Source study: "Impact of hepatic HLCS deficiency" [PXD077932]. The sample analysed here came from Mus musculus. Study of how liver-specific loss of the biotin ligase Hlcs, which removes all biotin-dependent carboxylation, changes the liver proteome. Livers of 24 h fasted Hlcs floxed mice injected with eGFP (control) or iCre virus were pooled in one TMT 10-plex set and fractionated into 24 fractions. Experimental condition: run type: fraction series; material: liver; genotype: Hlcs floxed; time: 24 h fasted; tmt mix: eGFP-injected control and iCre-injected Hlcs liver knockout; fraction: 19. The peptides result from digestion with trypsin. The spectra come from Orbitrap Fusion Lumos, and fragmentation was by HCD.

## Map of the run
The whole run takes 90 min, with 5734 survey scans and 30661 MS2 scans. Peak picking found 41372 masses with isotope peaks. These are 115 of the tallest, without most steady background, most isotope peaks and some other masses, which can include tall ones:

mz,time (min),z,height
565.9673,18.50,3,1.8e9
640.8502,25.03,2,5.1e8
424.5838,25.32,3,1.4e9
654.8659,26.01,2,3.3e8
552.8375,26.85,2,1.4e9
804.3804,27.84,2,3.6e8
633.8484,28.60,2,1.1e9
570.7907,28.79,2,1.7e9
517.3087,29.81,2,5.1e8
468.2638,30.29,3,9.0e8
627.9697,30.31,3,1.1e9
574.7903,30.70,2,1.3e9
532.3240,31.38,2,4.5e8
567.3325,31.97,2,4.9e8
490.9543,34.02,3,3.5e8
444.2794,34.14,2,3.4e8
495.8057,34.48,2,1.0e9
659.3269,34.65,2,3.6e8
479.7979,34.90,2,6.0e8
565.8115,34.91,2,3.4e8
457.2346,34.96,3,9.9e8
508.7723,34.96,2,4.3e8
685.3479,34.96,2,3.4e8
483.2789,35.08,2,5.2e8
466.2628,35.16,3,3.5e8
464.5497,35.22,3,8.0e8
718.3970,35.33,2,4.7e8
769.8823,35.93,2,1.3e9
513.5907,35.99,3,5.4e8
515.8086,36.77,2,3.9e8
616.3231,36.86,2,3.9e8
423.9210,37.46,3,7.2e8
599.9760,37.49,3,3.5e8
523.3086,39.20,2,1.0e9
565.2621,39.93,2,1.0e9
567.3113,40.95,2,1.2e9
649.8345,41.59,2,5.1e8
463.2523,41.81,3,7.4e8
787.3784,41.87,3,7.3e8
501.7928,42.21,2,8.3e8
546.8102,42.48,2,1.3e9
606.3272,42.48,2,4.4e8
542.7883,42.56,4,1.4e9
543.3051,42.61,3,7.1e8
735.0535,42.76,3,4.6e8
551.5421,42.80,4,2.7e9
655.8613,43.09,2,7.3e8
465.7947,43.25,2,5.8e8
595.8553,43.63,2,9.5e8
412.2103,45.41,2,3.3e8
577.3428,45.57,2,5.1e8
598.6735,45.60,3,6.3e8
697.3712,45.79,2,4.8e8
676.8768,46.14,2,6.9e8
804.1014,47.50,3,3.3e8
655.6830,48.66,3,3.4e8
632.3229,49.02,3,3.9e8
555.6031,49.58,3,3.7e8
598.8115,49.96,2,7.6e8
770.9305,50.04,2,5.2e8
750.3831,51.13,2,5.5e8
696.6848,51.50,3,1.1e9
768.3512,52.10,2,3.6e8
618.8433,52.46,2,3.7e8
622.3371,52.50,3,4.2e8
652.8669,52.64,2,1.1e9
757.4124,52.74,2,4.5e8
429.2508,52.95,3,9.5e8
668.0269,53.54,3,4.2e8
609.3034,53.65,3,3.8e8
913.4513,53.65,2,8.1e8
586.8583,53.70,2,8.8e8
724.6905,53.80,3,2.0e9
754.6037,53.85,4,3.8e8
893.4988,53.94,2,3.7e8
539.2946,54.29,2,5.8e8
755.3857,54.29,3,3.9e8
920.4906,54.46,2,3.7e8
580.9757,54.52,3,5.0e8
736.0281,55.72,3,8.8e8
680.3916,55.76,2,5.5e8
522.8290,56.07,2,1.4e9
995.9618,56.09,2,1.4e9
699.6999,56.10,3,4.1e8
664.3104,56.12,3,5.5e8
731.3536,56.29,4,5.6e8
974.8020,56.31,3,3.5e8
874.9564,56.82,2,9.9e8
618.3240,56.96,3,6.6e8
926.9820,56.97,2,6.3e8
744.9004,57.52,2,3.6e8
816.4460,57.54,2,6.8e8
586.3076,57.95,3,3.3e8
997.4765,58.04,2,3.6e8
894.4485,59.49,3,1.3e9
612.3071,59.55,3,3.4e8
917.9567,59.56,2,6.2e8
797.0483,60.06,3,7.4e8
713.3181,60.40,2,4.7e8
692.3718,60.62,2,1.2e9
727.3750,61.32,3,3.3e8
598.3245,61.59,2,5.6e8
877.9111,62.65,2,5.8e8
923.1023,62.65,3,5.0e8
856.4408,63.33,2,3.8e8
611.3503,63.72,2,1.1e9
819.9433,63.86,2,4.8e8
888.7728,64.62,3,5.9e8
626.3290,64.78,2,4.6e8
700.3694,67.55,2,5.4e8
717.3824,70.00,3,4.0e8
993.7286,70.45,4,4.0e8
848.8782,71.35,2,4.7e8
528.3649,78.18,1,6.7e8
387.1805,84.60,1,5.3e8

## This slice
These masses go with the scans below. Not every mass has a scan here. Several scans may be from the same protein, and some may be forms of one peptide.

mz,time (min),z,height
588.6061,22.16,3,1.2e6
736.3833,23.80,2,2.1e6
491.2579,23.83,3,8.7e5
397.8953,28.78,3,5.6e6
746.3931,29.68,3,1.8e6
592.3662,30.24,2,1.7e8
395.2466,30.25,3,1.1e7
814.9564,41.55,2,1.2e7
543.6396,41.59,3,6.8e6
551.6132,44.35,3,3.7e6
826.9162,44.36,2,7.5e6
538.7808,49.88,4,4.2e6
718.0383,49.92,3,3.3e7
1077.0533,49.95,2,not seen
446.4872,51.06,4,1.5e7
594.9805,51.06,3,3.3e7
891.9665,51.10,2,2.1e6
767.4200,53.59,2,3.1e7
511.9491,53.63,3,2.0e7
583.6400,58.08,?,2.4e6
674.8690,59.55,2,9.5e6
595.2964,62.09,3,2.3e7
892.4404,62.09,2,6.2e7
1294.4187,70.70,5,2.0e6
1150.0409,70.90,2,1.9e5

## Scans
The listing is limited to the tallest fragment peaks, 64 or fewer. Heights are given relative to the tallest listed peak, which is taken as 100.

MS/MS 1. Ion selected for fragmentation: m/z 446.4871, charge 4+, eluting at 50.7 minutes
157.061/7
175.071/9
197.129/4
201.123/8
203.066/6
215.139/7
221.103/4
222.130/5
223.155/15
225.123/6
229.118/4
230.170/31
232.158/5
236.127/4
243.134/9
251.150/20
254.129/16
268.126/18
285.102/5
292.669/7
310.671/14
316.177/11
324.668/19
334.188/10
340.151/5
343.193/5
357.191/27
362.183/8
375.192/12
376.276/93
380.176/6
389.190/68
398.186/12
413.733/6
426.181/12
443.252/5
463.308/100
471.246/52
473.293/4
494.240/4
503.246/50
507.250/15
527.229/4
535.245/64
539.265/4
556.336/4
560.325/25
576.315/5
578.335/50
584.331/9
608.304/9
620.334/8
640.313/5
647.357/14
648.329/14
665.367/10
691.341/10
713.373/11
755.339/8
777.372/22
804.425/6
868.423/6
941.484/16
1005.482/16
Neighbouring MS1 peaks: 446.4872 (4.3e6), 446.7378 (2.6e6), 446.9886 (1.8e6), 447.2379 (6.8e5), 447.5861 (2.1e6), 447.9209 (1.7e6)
Likeliest peptide: HLM(ox)HLELDISDSK(tmt) - confident
Peak annotations: 175.071 int. SD-CO, 201.123 int. IS, 203.066 int. SD, 215.139 int. LE-CO, 223.155 a2, 225.123 int. LE-H2O, 229.118 int. LD, 230.170 intact tag, 232.158 y2²⁺, 243.134 int. LE, 251.150 b2, 268.126 b4²⁺, 285.102 int. M(ox)H, 324.668 b5²⁺, 334.188 b3-CH4SO, 376.276 y1, 380.176 b3-H2O, 389.190 b6²⁺, 398.186 b3, 463.308 y2, 471.246 b4-CH4SO, 494.240 b8-H2O²⁺, 503.246 b8²⁺, 507.250 a4, 527.229 int. M(ox)HLE, 535.245 b4, 560.325 y3-H2O, 578.335 y3, 584.331 b5-CH4SO, 620.334 a5, 647.357 y4-H2O, 648.329 b5, 665.367 y4, 713.373 b6-CH4SO, 777.372 b6, 941.484 b8-CH4SO, 1005.482 b8

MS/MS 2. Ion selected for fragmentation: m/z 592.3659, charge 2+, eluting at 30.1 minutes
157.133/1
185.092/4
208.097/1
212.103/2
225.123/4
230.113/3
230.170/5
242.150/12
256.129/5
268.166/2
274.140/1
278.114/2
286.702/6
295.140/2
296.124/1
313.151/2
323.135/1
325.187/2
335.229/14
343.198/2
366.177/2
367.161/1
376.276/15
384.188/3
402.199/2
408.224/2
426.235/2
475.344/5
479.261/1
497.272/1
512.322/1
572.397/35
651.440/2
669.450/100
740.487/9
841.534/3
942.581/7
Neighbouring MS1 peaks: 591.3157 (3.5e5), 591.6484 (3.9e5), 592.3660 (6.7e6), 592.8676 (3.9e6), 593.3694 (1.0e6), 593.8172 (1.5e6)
Likeliest peptide: IQTTAPPVK(tmt) - confident
Peak annotations: 212.103 int. QT-H2O, 225.123 b2-NH3, 230.113 int. QT, 230.170 intact tag, 242.150 b2, 256.129 int. TTA-H2O, 274.140 int. TTA, 325.187 b3-H2O, 335.229 y4²⁺, 343.198 b3, 376.276 y1, 402.199 int. QTTA, 426.235 b4-H2O, 475.344 y2, 497.272 b5-H2O, 572.397 y3, 651.440 y4-H2O, 669.450 y4, 740.487 y5, 841.534 y6, 942.581 y7

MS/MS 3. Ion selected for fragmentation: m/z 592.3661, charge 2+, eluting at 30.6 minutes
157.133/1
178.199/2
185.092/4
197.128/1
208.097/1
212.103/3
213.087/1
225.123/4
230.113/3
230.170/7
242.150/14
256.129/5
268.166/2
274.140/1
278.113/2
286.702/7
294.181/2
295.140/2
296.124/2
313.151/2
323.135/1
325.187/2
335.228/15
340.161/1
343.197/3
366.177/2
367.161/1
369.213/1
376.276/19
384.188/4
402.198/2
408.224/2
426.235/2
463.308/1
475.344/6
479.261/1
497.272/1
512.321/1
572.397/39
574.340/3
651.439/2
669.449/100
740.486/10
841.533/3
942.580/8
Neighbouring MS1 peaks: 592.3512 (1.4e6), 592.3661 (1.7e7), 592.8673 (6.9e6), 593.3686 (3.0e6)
Same precursor as scan 2. Shared peaks include scan 2's y1, y2, y3, y4, y4²⁺, y5, y6 and y7.
Likeliest peptide: IQTTAPPVK(tmt) - confident
Peak annotations: 197.128 int. PV, 212.103 int. QT-H2O, 225.123 b2-NH3, 230.113 int. QT, 230.170 intact tag, 242.150 b2, 256.129 int. TTA-H2O, 274.140 int. TTA, 294.181 int. PPV, 325.187 b3-H2O, 335.228 y4²⁺, 343.197 b3, 376.276 y1, 402.198 int. QTTA, 426.235 b4-H2O, 475.344 y2, 497.272 b5-H2O, 572.397 y3, 651.439 y4-H2O, 669.449 y4, 740.486 y5, 841.533 y6, 942.580 y7

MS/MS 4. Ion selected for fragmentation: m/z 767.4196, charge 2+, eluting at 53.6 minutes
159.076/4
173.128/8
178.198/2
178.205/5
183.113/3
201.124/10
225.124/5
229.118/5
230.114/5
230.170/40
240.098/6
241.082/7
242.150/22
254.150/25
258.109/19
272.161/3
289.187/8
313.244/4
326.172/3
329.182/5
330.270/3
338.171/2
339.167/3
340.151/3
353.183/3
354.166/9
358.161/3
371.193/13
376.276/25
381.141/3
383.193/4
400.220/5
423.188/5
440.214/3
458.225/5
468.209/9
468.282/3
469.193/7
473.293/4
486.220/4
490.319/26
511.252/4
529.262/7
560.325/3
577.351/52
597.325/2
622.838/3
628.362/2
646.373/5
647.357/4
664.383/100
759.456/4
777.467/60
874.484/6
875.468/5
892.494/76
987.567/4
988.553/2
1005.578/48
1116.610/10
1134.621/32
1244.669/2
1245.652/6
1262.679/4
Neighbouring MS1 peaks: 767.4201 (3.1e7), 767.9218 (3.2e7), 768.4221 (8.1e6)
Likeliest peptide: ASLQELDLSSNK(tmt) - confident
Peak annotations: 159.076 b2, 173.128 int. SL-CO, 183.113 int. SL-H2O, 201.124 int. SL, 229.118 int. LD, 230.114 int. QE-CO, 230.170 intact tag, 240.098 int. QE-H2O, 242.150 int. LQ, 254.150 b3-H2O, 258.109 int. QE, 272.161 b3, 329.182 int. SLQ, 340.151 int. ELD-H2O, 353.183 int. LQE-H2O, 358.161 int. ELD, 371.193 int. LQE, 376.276 y1, 383.193 b4-NH3, 400.220 b4, 458.225 int. SLQE, 473.293 y2-NH3, 486.220 int. QELD, 490.319 y2, 511.252 b5-H2O, 529.262 b5, 560.325 y3-NH3, 577.351 y3, 622.838 y9-H2O²⁺, 646.373 y4-H2O, 647.357 y4-NH3, 664.383 y4, 759.456 y5-H2O, 777.467 y5, 874.484 y6-H2O, 875.468 y6-NH3, 892.494 y6, 987.567 y7-H2O, 988.553 y7-NH3, 1005.578 y7, 1116.610 y8-H2O, 1134.621 y8, 1244.669 y9-H2O, 1245.652 y9-NH3, 1262.679 y9

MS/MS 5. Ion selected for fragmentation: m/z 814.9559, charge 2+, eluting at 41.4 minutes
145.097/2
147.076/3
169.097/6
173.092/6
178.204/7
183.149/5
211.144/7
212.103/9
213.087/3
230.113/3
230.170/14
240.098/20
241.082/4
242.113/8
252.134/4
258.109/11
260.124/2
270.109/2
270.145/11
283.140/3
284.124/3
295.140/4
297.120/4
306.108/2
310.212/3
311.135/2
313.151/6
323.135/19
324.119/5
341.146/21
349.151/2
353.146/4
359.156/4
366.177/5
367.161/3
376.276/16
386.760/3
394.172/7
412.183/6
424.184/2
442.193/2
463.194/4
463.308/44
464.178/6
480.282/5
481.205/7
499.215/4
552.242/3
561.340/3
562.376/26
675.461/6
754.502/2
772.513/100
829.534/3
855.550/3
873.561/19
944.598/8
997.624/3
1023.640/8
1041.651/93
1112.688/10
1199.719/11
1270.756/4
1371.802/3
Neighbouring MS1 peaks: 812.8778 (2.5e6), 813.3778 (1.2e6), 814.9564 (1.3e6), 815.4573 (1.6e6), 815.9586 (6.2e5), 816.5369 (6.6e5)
Likeliest peptide: EQTASAPATPLVSK(tmt) - confident
Peak annotations: 145.097 int. TA-CO, 169.097 int. AP, 173.092 int. TA, 183.149 int. PL-CO, 211.144 int. PL, 230.113 a2, 230.170 intact tag, 240.098 b2-H2O, 241.082 b2-NH3, 242.113 int. TAS-H2O, 252.134 int. PAT-H2O, 258.109 b2, 260.124 int. TAS, 270.145 int. PAT, 310.212 int. PLV, 341.146 b3-H2O, 359.156 b3, 376.276 y1, 412.183 b4-H2O, 463.308 y2, 480.282 int. PATPL, 499.215 b5-H2O, 562.376 y3, 675.461 y4, 754.502 y5-H2O, 772.513 y5, 855.550 y6-H2O, 873.561 y6, 944.598 y7, 1023.640 y8-H2O, 1041.651 y8, 1112.688 y9, 1199.719 y10, 1270.756 y11, 1371.802 y12

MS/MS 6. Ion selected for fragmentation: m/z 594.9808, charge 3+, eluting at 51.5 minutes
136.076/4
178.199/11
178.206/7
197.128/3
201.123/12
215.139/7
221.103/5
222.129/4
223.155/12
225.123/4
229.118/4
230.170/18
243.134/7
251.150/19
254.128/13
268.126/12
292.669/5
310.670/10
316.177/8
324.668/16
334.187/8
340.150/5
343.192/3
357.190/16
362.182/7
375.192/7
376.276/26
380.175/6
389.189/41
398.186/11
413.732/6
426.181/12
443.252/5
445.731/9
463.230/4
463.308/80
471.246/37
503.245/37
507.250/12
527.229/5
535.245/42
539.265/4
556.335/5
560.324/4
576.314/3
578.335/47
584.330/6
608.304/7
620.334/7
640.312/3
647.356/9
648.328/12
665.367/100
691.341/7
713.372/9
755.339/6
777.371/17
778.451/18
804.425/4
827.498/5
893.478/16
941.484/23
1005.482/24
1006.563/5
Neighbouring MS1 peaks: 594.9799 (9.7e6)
The same neutral mass as scan 1, in a different charge state. Recurring here: that scan's b6, b6²⁺, b8, b8²⁺, y1, y2, y3 and y4.
Likeliest peptide: HLM(ox)HLELDISDSK(tmt) - confident
Peak annotations: 201.123 int. IS, 215.139 int. LE-CO, 223.155 a2, 225.123 int. LE-H2O, 229.118 int. LD, 230.170 intact tag, 243.134 int. LE, 251.150 b2, 268.126 b4²⁺, 324.668 b5²⁺, 334.187 b3-CH4SO, 376.276 y1, 380.175 b3-H2O, 389.189 b6²⁺, 398.186 b3, 445.731 b7²⁺, 463.308 y2, 471.246 b4-CH4SO, 503.245 b8²⁺, 507.250 a4, 527.229 int. M(ox)HLE, 535.245 b4, 560.324 y3-H2O, 578.335 y3, 584.330 b5-CH4SO, 620.334 a5, 647.356 y4-H2O, 648.328 b5, 665.367 y4, 713.372 b6-CH4SO, 777.371 b6, 778.451 y5, 893.478 y6, 941.484 b8-CH4SO, 1005.482 b8, 1006.563 y7

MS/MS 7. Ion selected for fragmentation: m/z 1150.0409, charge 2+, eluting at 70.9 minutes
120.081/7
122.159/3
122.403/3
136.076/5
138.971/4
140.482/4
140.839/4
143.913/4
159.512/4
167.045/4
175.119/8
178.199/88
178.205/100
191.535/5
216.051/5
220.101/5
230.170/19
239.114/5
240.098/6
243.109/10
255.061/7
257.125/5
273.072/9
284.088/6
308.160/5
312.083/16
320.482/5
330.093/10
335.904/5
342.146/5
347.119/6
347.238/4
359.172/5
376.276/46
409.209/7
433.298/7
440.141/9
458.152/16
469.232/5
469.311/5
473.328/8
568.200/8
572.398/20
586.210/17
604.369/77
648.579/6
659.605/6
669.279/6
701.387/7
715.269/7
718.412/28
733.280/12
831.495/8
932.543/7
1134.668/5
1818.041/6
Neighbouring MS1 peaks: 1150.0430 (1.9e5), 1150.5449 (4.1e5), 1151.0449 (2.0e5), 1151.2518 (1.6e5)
Likeliest peptide: no peptide assigned

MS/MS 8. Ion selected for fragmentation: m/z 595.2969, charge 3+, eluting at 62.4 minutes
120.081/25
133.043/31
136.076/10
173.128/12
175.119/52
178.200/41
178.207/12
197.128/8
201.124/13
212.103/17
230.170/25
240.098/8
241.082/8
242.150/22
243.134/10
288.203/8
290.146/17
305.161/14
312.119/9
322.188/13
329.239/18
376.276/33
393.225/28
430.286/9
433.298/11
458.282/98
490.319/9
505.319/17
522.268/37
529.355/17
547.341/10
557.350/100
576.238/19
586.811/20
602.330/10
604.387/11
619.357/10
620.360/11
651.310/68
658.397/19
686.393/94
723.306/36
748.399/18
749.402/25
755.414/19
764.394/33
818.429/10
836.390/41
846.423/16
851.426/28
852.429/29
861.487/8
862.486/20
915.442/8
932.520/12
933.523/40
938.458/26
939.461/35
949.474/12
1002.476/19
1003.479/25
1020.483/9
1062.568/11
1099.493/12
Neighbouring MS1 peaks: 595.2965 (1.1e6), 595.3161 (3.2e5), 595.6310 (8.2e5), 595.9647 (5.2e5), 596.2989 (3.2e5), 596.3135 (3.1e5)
Likeliest peptide: (tmt)-VEVEC(cam)SSLEEAFR - confident
Peak annotations: 120.081 Imm-F, 133.043 Imm-C(cam), 173.128 int. SL-CO, 175.119 y1, 201.124 int. SL, 230.170 intact tag, 243.134 int. LE, 305.161 y2-NH3, 322.188 y2, 329.239 b1, 393.225 y3, 430.286 a2, 458.282 b2, 522.268 y4, 529.355 a3, 557.350 b3, 651.310 y5, 658.397 a4, 686.393 b4, 764.394 y6, 818.429 a5, 846.423 b5, 851.426 y7, 852.429 y7 iso1, 915.442 b6-H2O, 938.458 y8, 1002.476 b7-H2O, 1020.483 b7

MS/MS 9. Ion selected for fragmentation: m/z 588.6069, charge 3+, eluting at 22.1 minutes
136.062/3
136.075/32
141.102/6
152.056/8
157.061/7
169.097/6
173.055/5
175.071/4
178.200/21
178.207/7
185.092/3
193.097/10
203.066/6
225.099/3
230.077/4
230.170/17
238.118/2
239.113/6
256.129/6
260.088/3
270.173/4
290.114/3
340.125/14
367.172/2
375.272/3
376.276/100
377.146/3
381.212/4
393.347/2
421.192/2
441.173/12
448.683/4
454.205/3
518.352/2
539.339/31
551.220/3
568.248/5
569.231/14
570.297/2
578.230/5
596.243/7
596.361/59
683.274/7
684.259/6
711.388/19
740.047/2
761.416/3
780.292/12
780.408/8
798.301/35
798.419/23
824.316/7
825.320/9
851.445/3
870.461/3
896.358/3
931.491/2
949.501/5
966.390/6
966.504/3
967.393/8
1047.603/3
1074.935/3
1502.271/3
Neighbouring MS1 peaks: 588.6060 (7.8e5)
Likeliest peptide: GGDGATHSDPASDGYK(tmt) - confident
Peak annotations: 136.075 Imm-Y, 141.102 int. PA-CO, 169.097 int. PA, 173.055 int. GD, 175.071 int. SD-CO, 203.066 int. SD, 225.099 int. HS, 230.077 b3, 230.170 intact tag, 238.118 int. PAS-H2O, 239.113 int. TH, 256.129 int. PAS, 260.088 int. SDG, 270.173 y2²⁺, 340.125 b5-H2O, 367.172 int. GATH, 376.276 y1, 441.173 b6-H2O, 539.339 y2, 568.248 a7, 578.230 b7-H2O, 596.243 b7, 596.361 y3, 683.274 b8, 711.388 y4, 780.292 b9-H2O, 780.408 y5-H2O, 798.301 b9, 798.419 y5, 851.445 y6-H2O, 966.390 b11, 966.504 y7

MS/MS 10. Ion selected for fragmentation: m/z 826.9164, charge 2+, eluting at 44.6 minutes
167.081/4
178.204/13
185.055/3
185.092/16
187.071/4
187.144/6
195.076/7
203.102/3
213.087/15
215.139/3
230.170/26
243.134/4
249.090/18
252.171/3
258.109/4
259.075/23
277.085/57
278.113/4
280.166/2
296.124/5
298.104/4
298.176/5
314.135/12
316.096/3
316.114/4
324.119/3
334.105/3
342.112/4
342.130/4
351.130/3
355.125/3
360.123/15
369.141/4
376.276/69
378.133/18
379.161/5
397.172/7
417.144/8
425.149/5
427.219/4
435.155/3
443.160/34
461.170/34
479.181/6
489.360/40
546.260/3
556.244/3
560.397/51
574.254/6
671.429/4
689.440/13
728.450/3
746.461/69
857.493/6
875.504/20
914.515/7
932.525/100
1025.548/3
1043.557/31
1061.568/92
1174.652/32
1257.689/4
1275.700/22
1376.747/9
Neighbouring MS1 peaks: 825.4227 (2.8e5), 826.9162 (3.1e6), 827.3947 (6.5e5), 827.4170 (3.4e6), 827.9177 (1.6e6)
Likeliest peptide: M(ox)ETTIEGEGEALK(tmt) - confident
Peak annotations: 185.092 int. TT-H2O, 187.071 int. EG, 187.144 int. TI-CO, 203.102 int. TT, 213.087 b2-CH4SO, 215.139 int. TI, 230.170 intact tag, 243.134 int. IE, 249.090 a2, 258.109 int. GEA, 259.075 b2-H2O, 277.085 b2, 298.104 int. EGE-H2O, 314.135 b3-CH4SO, 316.114 int. EGE, 360.123 b3-H2O, 376.276 y1, 378.133 b3, 461.170 b4-H2O, 479.181 b4, 489.360 y2, 560.397 y3, 574.254 b5-H2O, 671.429 y4-H2O, 689.440 y4, 728.450 y5-H2O, 746.461 y5, 857.493 y6-H2O, 875.504 y6, 914.515 y7-H2O, 932.525 y7, 1043.557 y8-H2O, 1061.568 y8, 1174.652 y9, 1257.689 y10-H2O, 1275.700 y10, 1376.747 y11

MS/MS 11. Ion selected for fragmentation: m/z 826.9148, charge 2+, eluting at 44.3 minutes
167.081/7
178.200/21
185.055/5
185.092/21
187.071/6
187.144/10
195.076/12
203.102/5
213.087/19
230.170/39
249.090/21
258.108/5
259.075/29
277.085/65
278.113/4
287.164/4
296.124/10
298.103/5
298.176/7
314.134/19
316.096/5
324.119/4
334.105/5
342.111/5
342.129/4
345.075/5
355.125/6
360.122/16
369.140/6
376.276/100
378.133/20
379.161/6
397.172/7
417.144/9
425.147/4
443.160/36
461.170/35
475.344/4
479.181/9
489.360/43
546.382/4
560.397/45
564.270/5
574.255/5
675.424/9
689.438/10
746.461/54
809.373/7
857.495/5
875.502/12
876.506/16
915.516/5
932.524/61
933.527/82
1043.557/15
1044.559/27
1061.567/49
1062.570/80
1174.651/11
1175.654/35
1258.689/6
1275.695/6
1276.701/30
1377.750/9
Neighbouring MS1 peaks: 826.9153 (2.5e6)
Same precursor as scan 10 and at about the same time. Recurring here: that scan's y3, y4, y5, y6, y7, y8, y9 and y10.
Likeliest peptide: M(ox)ETTIEGEGEALK(tmt) - confident
Peak annotations: 185.092 int. TT-H2O, 187.071 int. EG, 203.102 int. TT, 213.087 b2-CH4SO, 230.170 intact tag, 249.090 a2, 258.108 int. GEA, 259.075 b2-H2O, 277.085 b2, 314.134 b3-CH4SO, 360.122 b3-H2O, 376.276 y1, 378.133 b3, 461.170 b4-H2O, 479.181 b4, 489.360 y2, 560.397 y3, 574.255 b5-H2O, 689.438 y4, 746.461 y5, 857.495 y6-H2O, 875.502 y6, 932.524 y7, 1043.557 y8-H2O, 1061.567 y8, 1174.651 y9, 1275.695 y10

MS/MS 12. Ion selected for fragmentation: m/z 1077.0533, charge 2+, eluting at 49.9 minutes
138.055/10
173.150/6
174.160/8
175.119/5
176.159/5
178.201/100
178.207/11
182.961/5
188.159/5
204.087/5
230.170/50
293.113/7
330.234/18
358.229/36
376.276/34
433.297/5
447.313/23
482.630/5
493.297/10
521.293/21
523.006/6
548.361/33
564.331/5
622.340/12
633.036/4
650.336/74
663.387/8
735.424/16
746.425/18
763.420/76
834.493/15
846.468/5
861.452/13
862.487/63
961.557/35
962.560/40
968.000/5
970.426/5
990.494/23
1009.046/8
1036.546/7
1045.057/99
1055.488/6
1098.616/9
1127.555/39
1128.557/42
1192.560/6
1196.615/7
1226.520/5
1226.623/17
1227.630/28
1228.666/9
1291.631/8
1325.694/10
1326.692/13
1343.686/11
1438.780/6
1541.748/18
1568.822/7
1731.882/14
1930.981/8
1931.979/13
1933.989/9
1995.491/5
Likeliest peptide: (tmt)-QYELVVHEDM(ox)DTAK(tmt) selected as M+1 - confident
Peak annotations: 230.170 intact tag, 330.234 a1, 358.229 b1, 376.276 y1, 447.313 y2, 493.297 a2, 521.293 b2, 548.361 y3, 622.340 a3, 650.336 b3, 663.387 y4, 735.424 a4, 746.425 y5-CH4SO, 763.420 b4, 834.493 a5, 861.452 y6-CH4SO, 862.487 b5, 961.557 b6, 962.560 b6 iso1, 990.494 y7-CH4SO, 1098.616 b7, 1127.555 y8-CH4SO, 1128.557 y8-CH4SO iso1, 1226.623 y9-CH4SO, 1227.630 y9-CH4SO iso1, 1325.694 y10-CH4SO, 1326.692 y10-CH4SO iso1, 1438.780 y11-CH4SO

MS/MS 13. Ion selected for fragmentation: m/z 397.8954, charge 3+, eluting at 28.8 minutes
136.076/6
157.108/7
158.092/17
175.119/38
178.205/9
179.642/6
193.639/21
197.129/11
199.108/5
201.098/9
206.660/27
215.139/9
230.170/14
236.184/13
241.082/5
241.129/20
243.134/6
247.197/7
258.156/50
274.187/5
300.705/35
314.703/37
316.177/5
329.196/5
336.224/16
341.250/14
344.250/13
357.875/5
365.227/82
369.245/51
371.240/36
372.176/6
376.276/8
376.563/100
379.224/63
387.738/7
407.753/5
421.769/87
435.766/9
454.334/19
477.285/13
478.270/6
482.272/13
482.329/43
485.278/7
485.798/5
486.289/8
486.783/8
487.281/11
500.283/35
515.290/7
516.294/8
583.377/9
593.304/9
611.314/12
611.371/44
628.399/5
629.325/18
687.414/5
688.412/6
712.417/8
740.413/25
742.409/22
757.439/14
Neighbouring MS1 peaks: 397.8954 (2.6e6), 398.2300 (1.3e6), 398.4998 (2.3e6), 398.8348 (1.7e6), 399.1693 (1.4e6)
Likeliest peptide: (tmt)-RLEEIM(ox)R - confident
Peak annotations: 157.108 y1-H2O, 158.092 y1-NH3, 175.119 y1, 193.639 b1²⁺, 230.170 intact tag, 258.156 y2-CH4SO, 314.703 b3²⁺, 371.240 y3-CH4SO, 372.176 int. LEE, 376.563 prec-CH4SO³⁺, 379.224 b4²⁺, 435.766 b5²⁺, 482.329 b2-NH3, 500.283 b6-H2O²⁺, 611.371 b3-NH3, 628.399 b3, 629.325 y5-CH4SO, 740.413 b4-NH3, 742.409 y6-CH4SO, 757.439 b4

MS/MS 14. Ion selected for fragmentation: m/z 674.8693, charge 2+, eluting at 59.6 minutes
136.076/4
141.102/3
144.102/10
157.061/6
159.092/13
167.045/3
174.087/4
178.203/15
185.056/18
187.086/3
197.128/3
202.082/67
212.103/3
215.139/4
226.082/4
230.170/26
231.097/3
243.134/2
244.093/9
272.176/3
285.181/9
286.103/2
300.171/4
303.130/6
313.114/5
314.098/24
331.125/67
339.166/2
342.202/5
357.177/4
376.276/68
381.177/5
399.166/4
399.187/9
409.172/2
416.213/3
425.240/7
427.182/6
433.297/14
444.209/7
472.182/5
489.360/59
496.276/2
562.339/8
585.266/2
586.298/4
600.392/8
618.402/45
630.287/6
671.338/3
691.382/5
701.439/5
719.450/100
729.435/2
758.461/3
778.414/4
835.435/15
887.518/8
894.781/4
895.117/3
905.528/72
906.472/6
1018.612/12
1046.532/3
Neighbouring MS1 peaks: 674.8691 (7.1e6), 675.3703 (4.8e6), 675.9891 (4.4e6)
Likeliest peptide: SNELWTEIK(tmt) - confident
Peak annotations: 159.092 Imm-W, 174.087 a2, 185.056 b2-NH3, 202.082 b2, 215.139 int. EL-CO, 226.082 int. NE-H2O, 230.170 intact tag, 231.097 int. TE, 243.134 int. EL, 244.093 int. NE, 272.176 int. LW-CO, 300.171 int. LW, 303.130 a3, 313.114 b3-H2O, 314.098 b3-NH3, 331.125 b3, 339.166 int. NEL-H2O, 357.177 int. NEL, 376.276 y1, 416.213 a4, 427.182 b4-NH3, 444.209 b4, 489.360 y2, 600.392 y3-H2O, 618.402 y3, 630.287 b5, 701.439 y4-H2O, 719.450 y4, 887.518 y5-H2O, 905.528 y5, 1018.612 y6

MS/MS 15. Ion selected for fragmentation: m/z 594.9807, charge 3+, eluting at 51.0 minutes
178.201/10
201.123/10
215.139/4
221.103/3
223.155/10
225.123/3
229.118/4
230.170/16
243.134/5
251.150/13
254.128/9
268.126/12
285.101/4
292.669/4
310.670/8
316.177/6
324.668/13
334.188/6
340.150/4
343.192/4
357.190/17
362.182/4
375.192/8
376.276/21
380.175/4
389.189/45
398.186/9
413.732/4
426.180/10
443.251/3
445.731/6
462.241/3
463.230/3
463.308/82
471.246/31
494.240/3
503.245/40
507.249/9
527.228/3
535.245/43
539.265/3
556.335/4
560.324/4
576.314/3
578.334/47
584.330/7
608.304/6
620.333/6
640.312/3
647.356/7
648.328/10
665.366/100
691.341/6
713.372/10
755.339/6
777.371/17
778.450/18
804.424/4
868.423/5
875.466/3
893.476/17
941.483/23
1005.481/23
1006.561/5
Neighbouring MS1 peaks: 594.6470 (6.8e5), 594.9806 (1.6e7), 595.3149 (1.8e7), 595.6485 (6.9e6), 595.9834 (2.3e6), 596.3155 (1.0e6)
Same precursor as scan 6. Shared peaks include that scan's b8²⁺, y1, y2, y3, y4, y5, y6 and y7.
Likeliest peptide: HLM(ox)HLELDISDSK(tmt) - confident
Peak annotations: 201.123 int. IS, 215.139 int. LE-CO, 223.155 a2, 225.123 int. LE-H2O, 229.118 int. LD, 230.170 intact tag, 243.134 int. LE, 251.150 b2, 268.126 b4²⁺, 285.101 int. M(ox)H, 324.668 b5²⁺, 334.188 b3-CH4SO, 376.276 y1, 380.175 b3-H2O, 389.189 b6²⁺, 398.186 b3, 445.731 b7²⁺, 463.308 y2, 471.246 b4-CH4SO, 494.240 b8-H2O²⁺, 503.245 b8²⁺, 507.249 a4, 527.228 int. M(ox)HLE, 535.245 b4, 560.324 y3-H2O, 578.334 y3, 584.330 b5-CH4SO, 620.333 a5, 647.356 y4-H2O, 648.328 b5, 665.366 y4, 713.372 b6-CH4SO, 777.371 b6, 778.450 y5, 875.466 y6-H2O, 893.476 y6, 941.483 b8-CH4SO, 1005.481 b8, 1006.561 y7

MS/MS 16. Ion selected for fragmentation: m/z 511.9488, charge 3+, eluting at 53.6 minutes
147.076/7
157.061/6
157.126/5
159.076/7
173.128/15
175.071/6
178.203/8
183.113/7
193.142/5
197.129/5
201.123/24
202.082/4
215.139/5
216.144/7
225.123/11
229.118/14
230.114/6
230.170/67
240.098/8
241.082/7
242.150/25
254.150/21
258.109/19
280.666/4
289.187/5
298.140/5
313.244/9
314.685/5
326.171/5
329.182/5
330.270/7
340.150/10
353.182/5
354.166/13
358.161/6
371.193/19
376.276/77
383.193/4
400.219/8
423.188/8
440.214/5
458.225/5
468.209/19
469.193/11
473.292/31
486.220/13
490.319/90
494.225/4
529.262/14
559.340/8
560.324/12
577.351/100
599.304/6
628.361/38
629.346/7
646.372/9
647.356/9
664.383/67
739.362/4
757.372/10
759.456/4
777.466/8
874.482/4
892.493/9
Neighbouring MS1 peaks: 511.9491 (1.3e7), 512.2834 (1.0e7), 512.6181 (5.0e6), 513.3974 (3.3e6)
The same neutral mass as scan 4, in a different charge state and at about the same time. Recurring here: that scan's b4, b5, y1, y2, y3, y4, y5 and y6.
Likeliest peptide: ASLQELDLSSNK(tmt) - confident
Peak annotations: 147.076 int. SS-CO, 157.061 int. SS-H2O, 159.076 b2, 173.128 int. SL-CO, 175.071 int. SS, 183.113 int. SL-H2O, 201.123 int. SL, 202.082 int. SN, 229.118 int. LD, 230.114 int. QE-CO, 230.170 intact tag, 240.098 int. QE-H2O, 242.150 int. LQ, 254.150 b3-H2O, 258.109 int. QE, 280.666 y3-NH3²⁺, 329.182 int. SLQ, 340.150 int. ELD-H2O, 353.182 int. LQE-H2O, 358.161 int. ELD, 371.193 int. LQE, 376.276 y1, 383.193 b4-NH3, 400.219 b4, 458.225 int. SLQE, 473.292 y2-NH3, 486.220 int. QELD, 490.319 y2, 529.262 b5, 559.340 y3-H2O, 560.324 y3-NH3, 577.351 y3, 646.372 y4-H2O, 647.356 y4-NH3, 664.383 y4, 739.362 b7-H2O, 757.372 b7, 759.456 y5-H2O, 777.466 y5, 874.482 y6-H2O, 892.493 y6

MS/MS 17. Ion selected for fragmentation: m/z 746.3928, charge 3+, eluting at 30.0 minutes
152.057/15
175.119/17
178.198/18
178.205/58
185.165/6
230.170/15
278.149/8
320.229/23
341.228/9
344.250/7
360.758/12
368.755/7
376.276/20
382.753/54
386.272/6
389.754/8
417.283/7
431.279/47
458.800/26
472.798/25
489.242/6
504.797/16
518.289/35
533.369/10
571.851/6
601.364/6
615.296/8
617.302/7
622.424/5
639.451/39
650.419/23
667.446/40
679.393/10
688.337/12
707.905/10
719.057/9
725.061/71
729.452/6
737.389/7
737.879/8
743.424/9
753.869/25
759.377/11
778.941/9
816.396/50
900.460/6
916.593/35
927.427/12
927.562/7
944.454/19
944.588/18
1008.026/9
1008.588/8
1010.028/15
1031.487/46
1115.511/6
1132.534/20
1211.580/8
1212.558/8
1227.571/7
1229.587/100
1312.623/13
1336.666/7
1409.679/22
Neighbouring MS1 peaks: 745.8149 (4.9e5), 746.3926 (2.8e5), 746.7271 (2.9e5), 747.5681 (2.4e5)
Likeliest peptide: (tmt)-RAPLPPM(ox)PTSQGAAQGQER - confident
Peak annotations: 175.119 y1, 230.170 intact tag, 382.753 b5²⁺, 386.272 b1, 431.279 b6²⁺, 489.242 y4, 504.797 b7²⁺, 615.296 y12²⁺, 617.302 y5, 639.451 a4, 650.419 b4-NH3, 667.446 b4, 688.337 y6, 725.061 prec-CH4SO³⁺, 759.377 y7, 816.396 y8, 927.427 y9-NH3, 944.454 y9, 944.588 b7-CH4SO, 1008.588 b7, 1031.487 y10, 1115.511 y11-NH3, 1132.534 y11, 1211.580 y12-H2O, 1212.558 y12-NH3, 1229.587 y12, 1312.623 y13-CH4SO, 1409.679 y14-CH4SO

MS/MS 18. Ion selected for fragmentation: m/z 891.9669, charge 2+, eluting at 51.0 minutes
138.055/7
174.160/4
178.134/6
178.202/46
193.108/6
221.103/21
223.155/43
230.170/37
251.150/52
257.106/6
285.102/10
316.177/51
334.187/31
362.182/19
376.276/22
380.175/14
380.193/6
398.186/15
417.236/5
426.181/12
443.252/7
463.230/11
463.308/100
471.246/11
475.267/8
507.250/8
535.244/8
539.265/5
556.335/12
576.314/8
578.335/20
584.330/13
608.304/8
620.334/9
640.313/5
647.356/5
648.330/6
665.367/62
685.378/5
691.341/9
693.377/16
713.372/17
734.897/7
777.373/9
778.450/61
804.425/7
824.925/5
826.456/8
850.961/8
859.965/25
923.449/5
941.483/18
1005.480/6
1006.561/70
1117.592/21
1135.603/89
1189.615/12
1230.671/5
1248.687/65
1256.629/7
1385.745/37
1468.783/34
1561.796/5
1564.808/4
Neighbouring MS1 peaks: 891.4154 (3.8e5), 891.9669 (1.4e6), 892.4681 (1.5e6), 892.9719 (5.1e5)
The same neutral mass as scan 1, at another charge and at about the same time. Shared peaks include scan 1's b4, b5, b6, b8, y1, y2, y3 and y4.
Likeliest peptide: HLM(ox)HLELDISDSK(tmt) - confident
Peak annotations: 223.155 a2, 230.170 intact tag, 251.150 b2, 257.106 int. M(ox)H-CO, 285.102 int. M(ox)H, 334.187 b3-CH4SO, 362.182 int. HLE-H2O, 376.276 y1, 380.175 b3-H2O, 380.193 int. HLE, 398.186 b3, 463.308 y2, 471.246 b4-CH4SO, 507.250 a4, 535.244 b4, 578.335 y3, 584.330 b5-CH4SO, 620.334 a5, 647.356 y4-H2O, 648.330 b5, 665.367 y4, 693.377 y10²⁺, 713.372 b6-CH4SO, 777.373 b6, 778.450 y5, 826.456 b7-CH4SO, 859.965 prec-CH4SO²⁺, 941.483 b8-CH4SO, 1005.480 b8, 1006.561 y7, 1117.592 y8-H2O, 1135.603 y8, 1230.671 y9-H2O, 1248.687 y9, 1256.629 b11-CH4SO, 1385.745 y10, 1468.783 y11-CH4SO

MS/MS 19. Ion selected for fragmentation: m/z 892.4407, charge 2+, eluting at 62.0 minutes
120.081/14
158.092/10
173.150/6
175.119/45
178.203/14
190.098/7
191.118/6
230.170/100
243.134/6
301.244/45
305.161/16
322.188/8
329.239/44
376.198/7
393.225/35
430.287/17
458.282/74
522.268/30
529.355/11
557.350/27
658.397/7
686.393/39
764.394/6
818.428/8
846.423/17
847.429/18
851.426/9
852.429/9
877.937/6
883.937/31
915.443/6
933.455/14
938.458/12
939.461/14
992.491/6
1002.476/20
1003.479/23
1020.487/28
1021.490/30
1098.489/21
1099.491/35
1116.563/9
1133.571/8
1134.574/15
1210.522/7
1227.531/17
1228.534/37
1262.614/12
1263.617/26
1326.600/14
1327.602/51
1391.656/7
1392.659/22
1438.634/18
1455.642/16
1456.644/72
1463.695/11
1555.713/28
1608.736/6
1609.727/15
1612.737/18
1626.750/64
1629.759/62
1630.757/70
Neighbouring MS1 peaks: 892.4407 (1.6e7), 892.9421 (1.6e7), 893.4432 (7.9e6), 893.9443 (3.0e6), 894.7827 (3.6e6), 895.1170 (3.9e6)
Same neutral mass as scan 8, at another charge and at about the same time. Shared peaks include scan 8's b7, y1, y2, y3, y4, y6, y7 and y8.
Likeliest peptide: (tmt)-VEVEC(cam)SSLEEAFR - confident
Peak annotations: 120.081 Imm-F, 158.092 y1-NH3, 175.119 y1, 230.170 intact tag, 243.134 int. LE, 301.244 a1, 305.161 y2-NH3, 322.188 y2, 329.239 b1, 376.198 y3-NH3, 393.225 y3, 430.287 a2, 458.282 b2, 522.268 y4, 529.355 a3, 557.350 b3, 658.397 a4, 686.393 b4, 764.394 y6, 818.428 a5, 846.423 b5, 847.429 b5 iso1, 851.426 y7, 852.429 y7 iso1, 915.443 b6-H2O, 933.455 b6, 938.458 y8, 992.491 a7, 1002.476 b7-H2O, 1003.479 b7-H2O iso1, 1020.487 b7, 1021.490 b7 iso1, 1098.489 y9, 1133.571 b8, 1227.531 y10, 1262.614 b9, 1326.600 y11, 1391.656 b10, 1455.642 y12

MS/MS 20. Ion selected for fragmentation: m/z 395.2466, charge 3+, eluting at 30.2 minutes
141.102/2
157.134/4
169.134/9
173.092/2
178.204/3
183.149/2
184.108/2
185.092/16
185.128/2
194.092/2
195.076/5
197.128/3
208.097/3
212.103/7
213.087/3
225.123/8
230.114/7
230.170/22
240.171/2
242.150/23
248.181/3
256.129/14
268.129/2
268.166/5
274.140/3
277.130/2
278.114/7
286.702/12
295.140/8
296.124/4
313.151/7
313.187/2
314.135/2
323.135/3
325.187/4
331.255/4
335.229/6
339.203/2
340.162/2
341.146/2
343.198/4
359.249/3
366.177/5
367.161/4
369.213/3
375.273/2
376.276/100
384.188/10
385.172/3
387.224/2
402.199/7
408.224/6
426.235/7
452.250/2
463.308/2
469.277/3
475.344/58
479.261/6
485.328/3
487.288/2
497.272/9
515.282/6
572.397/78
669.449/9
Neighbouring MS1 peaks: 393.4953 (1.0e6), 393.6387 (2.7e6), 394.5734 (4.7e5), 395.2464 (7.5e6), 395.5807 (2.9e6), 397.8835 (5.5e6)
Same neutral mass as scan 3, at another charge and at about the same time. The peaks in common include that scan's b2, b3, y1, y2, y3, y4 and y4²⁺.
Likeliest peptide: IQTTAPPVK(tmt) - confident
Peak annotations: 169.134 int. PV-CO, 173.092 int. TA, 197.128 int. PV, 212.103 int. QT-H2O, 225.123 b2-NH3, 230.114 int. QT, 230.170 intact tag, 242.150 b2, 256.129 int. TTA-H2O, 274.140 int. TTA, 286.702 y3²⁺, 325.187 b3-H2O, 335.229 y4²⁺, 343.198 b3, 359.249 y1-NH3, 376.276 y1, 402.199 int. QTTA, 426.235 b4-H2O, 475.344 y2, 487.288 a5, 497.272 b5-H2O, 515.282 b5, 572.397 y3, 669.449 y4

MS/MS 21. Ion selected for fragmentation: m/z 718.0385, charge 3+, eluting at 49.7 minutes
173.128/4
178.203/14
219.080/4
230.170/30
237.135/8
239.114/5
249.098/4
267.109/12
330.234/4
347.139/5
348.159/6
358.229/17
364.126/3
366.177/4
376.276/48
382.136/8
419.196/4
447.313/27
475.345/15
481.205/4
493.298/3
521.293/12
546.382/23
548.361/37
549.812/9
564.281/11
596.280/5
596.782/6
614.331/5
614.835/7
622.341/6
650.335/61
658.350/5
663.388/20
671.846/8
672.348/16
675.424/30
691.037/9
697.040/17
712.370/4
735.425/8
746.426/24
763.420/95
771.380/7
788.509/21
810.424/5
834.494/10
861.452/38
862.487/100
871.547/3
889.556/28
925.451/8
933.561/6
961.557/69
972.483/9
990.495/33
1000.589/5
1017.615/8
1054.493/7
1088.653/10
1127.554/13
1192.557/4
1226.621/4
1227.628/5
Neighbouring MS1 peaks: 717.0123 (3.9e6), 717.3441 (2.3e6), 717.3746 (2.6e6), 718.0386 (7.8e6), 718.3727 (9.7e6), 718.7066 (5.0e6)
Likeliest peptide: (tmt)-QYELVVHEDM(ox)DTAK(tmt) - confident
Peak annotations: 230.170 intact tag, 237.135 int. VH, 239.114 int. HE-CO, 249.098 int. HE-H2O, 267.109 int. HE, 330.234 a1, 358.229 b1, 364.126 int. HED-H2O, 366.177 int. VHE, 376.276 y1, 382.136 int. HED, 447.313 y2, 481.205 int. VHED, 493.298 a2, 521.293 b2, 548.361 y3, 549.812 b7²⁺, 564.281 y8-CH4SO²⁺, 596.280 y8²⁺, 596.782 y8²⁺ iso1, 614.331 b8²⁺, 622.341 a3, 650.335 b3, 663.388 y4, 671.846 b9²⁺, 712.370 prec-NH3³⁺, 735.425 a4, 746.426 y5-CH4SO, 763.420 b4, 810.424 y5, 834.494 a5, 861.452 y6-CH4SO, 862.487 b5, 925.451 y6, 933.561 a6, 961.557 b6, 990.495 y7-CH4SO, 1054.493 y7, 1127.554 y8-CH4SO, 1226.621 y9-CH4SO, 1227.628 y9-CH4SO iso1

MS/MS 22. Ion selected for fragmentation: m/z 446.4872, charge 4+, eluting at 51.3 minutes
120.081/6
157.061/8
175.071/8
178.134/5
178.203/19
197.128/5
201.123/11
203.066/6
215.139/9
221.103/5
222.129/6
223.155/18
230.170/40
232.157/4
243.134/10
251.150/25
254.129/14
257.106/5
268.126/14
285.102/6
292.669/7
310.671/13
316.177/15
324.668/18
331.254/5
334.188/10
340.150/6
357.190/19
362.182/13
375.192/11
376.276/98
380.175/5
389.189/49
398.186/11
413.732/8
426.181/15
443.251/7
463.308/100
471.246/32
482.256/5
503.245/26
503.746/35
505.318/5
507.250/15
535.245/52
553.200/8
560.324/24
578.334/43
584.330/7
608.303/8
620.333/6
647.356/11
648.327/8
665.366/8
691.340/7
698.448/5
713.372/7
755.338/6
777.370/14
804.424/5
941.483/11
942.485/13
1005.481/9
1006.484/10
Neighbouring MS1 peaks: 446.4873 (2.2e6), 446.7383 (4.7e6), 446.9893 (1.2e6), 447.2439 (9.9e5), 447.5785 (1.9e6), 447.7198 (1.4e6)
Same precursor as scan 1. The peaks in common include that scan's b6²⁺, b8, b8²⁺, y1, y2, y2²⁺, y3 and y4.
Likeliest peptide: HLM(ox)HLELDISDSK(tmt) - confident
Peak annotations: 175.071 int. SD-CO, 201.123 int. IS, 203.066 int. SD, 215.139 int. LE-CO, 223.155 a2, 230.170 intact tag, 232.157 y2²⁺, 243.134 int. LE, 251.150 b2, 257.106 int. M(ox)H-CO, 268.126 b4²⁺, 285.102 int. M(ox)H, 324.668 b5²⁺, 334.188 b3-CH4SO, 376.276 y1, 380.175 b3-H2O, 389.189 b6²⁺, 398.186 b3, 463.308 y2, 471.246 b4-CH4SO, 503.245 b8²⁺, 507.250 a4, 535.245 b4, 560.324 y3-H2O, 578.334 y3, 584.330 b5-CH4SO, 620.333 a5, 647.356 y4-H2O, 648.327 b5, 665.366 y4, 713.372 b6-CH4SO, 777.370 b6, 941.483 b8-CH4SO, 942.485 b8-CH4SO iso1, 1005.481 b8, 1006.484 b8 iso1

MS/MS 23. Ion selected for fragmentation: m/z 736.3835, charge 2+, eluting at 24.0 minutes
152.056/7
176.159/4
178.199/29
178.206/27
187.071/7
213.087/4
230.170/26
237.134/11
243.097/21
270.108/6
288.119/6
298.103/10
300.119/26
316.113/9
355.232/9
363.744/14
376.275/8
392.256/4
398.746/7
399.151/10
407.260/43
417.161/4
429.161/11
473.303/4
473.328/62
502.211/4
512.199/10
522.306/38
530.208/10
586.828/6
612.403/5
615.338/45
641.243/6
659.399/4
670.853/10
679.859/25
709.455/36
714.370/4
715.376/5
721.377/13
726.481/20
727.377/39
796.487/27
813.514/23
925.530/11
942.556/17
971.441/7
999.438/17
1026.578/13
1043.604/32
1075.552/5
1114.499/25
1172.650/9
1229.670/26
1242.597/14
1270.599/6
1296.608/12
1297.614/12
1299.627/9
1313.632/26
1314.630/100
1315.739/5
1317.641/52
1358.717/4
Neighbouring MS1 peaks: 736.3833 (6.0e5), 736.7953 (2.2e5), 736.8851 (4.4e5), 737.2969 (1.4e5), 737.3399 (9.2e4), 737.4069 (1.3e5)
Likeliest peptide: (ac)-AEGETESPRPK(tmt) - confident
Peak annotations: 187.071 int. EG, 230.170 intact tag, 243.097 b2, 270.108 int. GET-H2O, 288.119 int. GET, 298.103 int. EGE-H2O, 300.119 b3, 316.113 int. EGE, 376.275 y1, 398.746 y5-NH3²⁺, 407.260 y5²⁺, 417.161 int. EGET, 429.161 b4, 473.328 y2, 502.211 a5, 512.199 b5-H2O, 522.306 y7²⁺, 530.208 b5, 586.828 y8²⁺, 612.403 y3-NH3, 615.338 y9²⁺, 641.243 b6-H2O, 670.853 y10-H2O²⁺, 679.859 y10²⁺, 709.455 y4-NH3, 726.481 y4, 727.377 prec-H2O²⁺, 796.487 y5-NH3, 813.514 y5, 925.530 y6-NH3, 942.556 y6, 971.441 a9, 999.438 b9, 1026.578 y7-NH3, 1043.604 y7, 1172.650 y8, 1229.670 y9, 1358.717 y10

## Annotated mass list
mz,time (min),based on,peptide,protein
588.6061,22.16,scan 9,GGDGATHSDPASDGYK(tmt),Map7
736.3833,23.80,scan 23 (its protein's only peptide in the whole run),(ac)-AEGETESPRPK(tmt),Insig2 (rests on one peptide)
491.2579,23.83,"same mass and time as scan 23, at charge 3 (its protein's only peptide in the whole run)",(ac)-AEGETESPRPK(tmt),Insig2 (rests on one peptide)
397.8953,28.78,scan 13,(tmt)-RLEEIM(ox)R,Map7
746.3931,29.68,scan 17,(tmt)-RAPLPPM(ox)PTSQGAAQGQER,Cobll1
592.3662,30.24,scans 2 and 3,IQTTAPPVK(tmt),Por
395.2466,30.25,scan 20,IQTTAPPVK(tmt),Por
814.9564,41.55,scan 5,EQTASAPATPLVSK(tmt),Cobll1
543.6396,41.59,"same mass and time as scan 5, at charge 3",EQTASAPATPLVSK(tmt),Cobll1
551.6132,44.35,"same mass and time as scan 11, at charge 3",M(ox)ETTIEGEGEALK(tmt),Cobll1
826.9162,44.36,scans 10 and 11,M(ox)ETTIEGEGEALK(tmt),Cobll1
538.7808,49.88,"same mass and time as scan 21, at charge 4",(tmt)-QYELVVHEDM(ox)DTAK(tmt),Por
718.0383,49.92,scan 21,(tmt)-QYELVVHEDM(ox)DTAK(tmt),Por
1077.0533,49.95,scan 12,(tmt)-QYELVVHEDM(ox)DTAK(tmt) selected as M+1,Por
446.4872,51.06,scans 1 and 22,HLM(ox)HLELDISDSK(tmt),Por
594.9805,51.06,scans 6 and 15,HLM(ox)HLELDISDSK(tmt),Por
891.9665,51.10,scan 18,HLM(ox)HLELDISDSK(tmt),Por
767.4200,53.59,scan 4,ASLQELDLSSNK(tmt),Rnh1
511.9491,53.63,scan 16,ASLQELDLSSNK(tmt),Rnh1
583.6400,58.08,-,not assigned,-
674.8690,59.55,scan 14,SNELWTEIK(tmt),Cse1l
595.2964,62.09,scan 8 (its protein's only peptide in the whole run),(tmt)-VEVEC(cam)SSLEEAFR,Qprt (rests on one peptide)
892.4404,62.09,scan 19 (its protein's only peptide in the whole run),(tmt)-VEVEC(cam)SSLEEAFR,Qprt (rests on one peptide)
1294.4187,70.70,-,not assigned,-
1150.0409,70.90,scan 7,not assigned,-

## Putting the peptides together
- Scans 1, 2, 3, 6, 12, 15, 18, 20, 21 and 22: 3 peptides of NADPH--cytochrome P450 reductase (Por, P37040). These scans cover residues 57-65, 244-257 and 299-311 of its 678 residues.
- Scans 5, 10, 11 and 17: 3 peptides of Cordon-bleu protein-like 1 (Cobll1, Q3UMF0). These scans cover residues 296-309, 338-356 and 622-634 of its 1273 residues.
- Scans 9 and 13: 2 peptides of Ensconsin (Map7, O88735). These scans cover residues 13-28 and 585-591 of its 730 residues.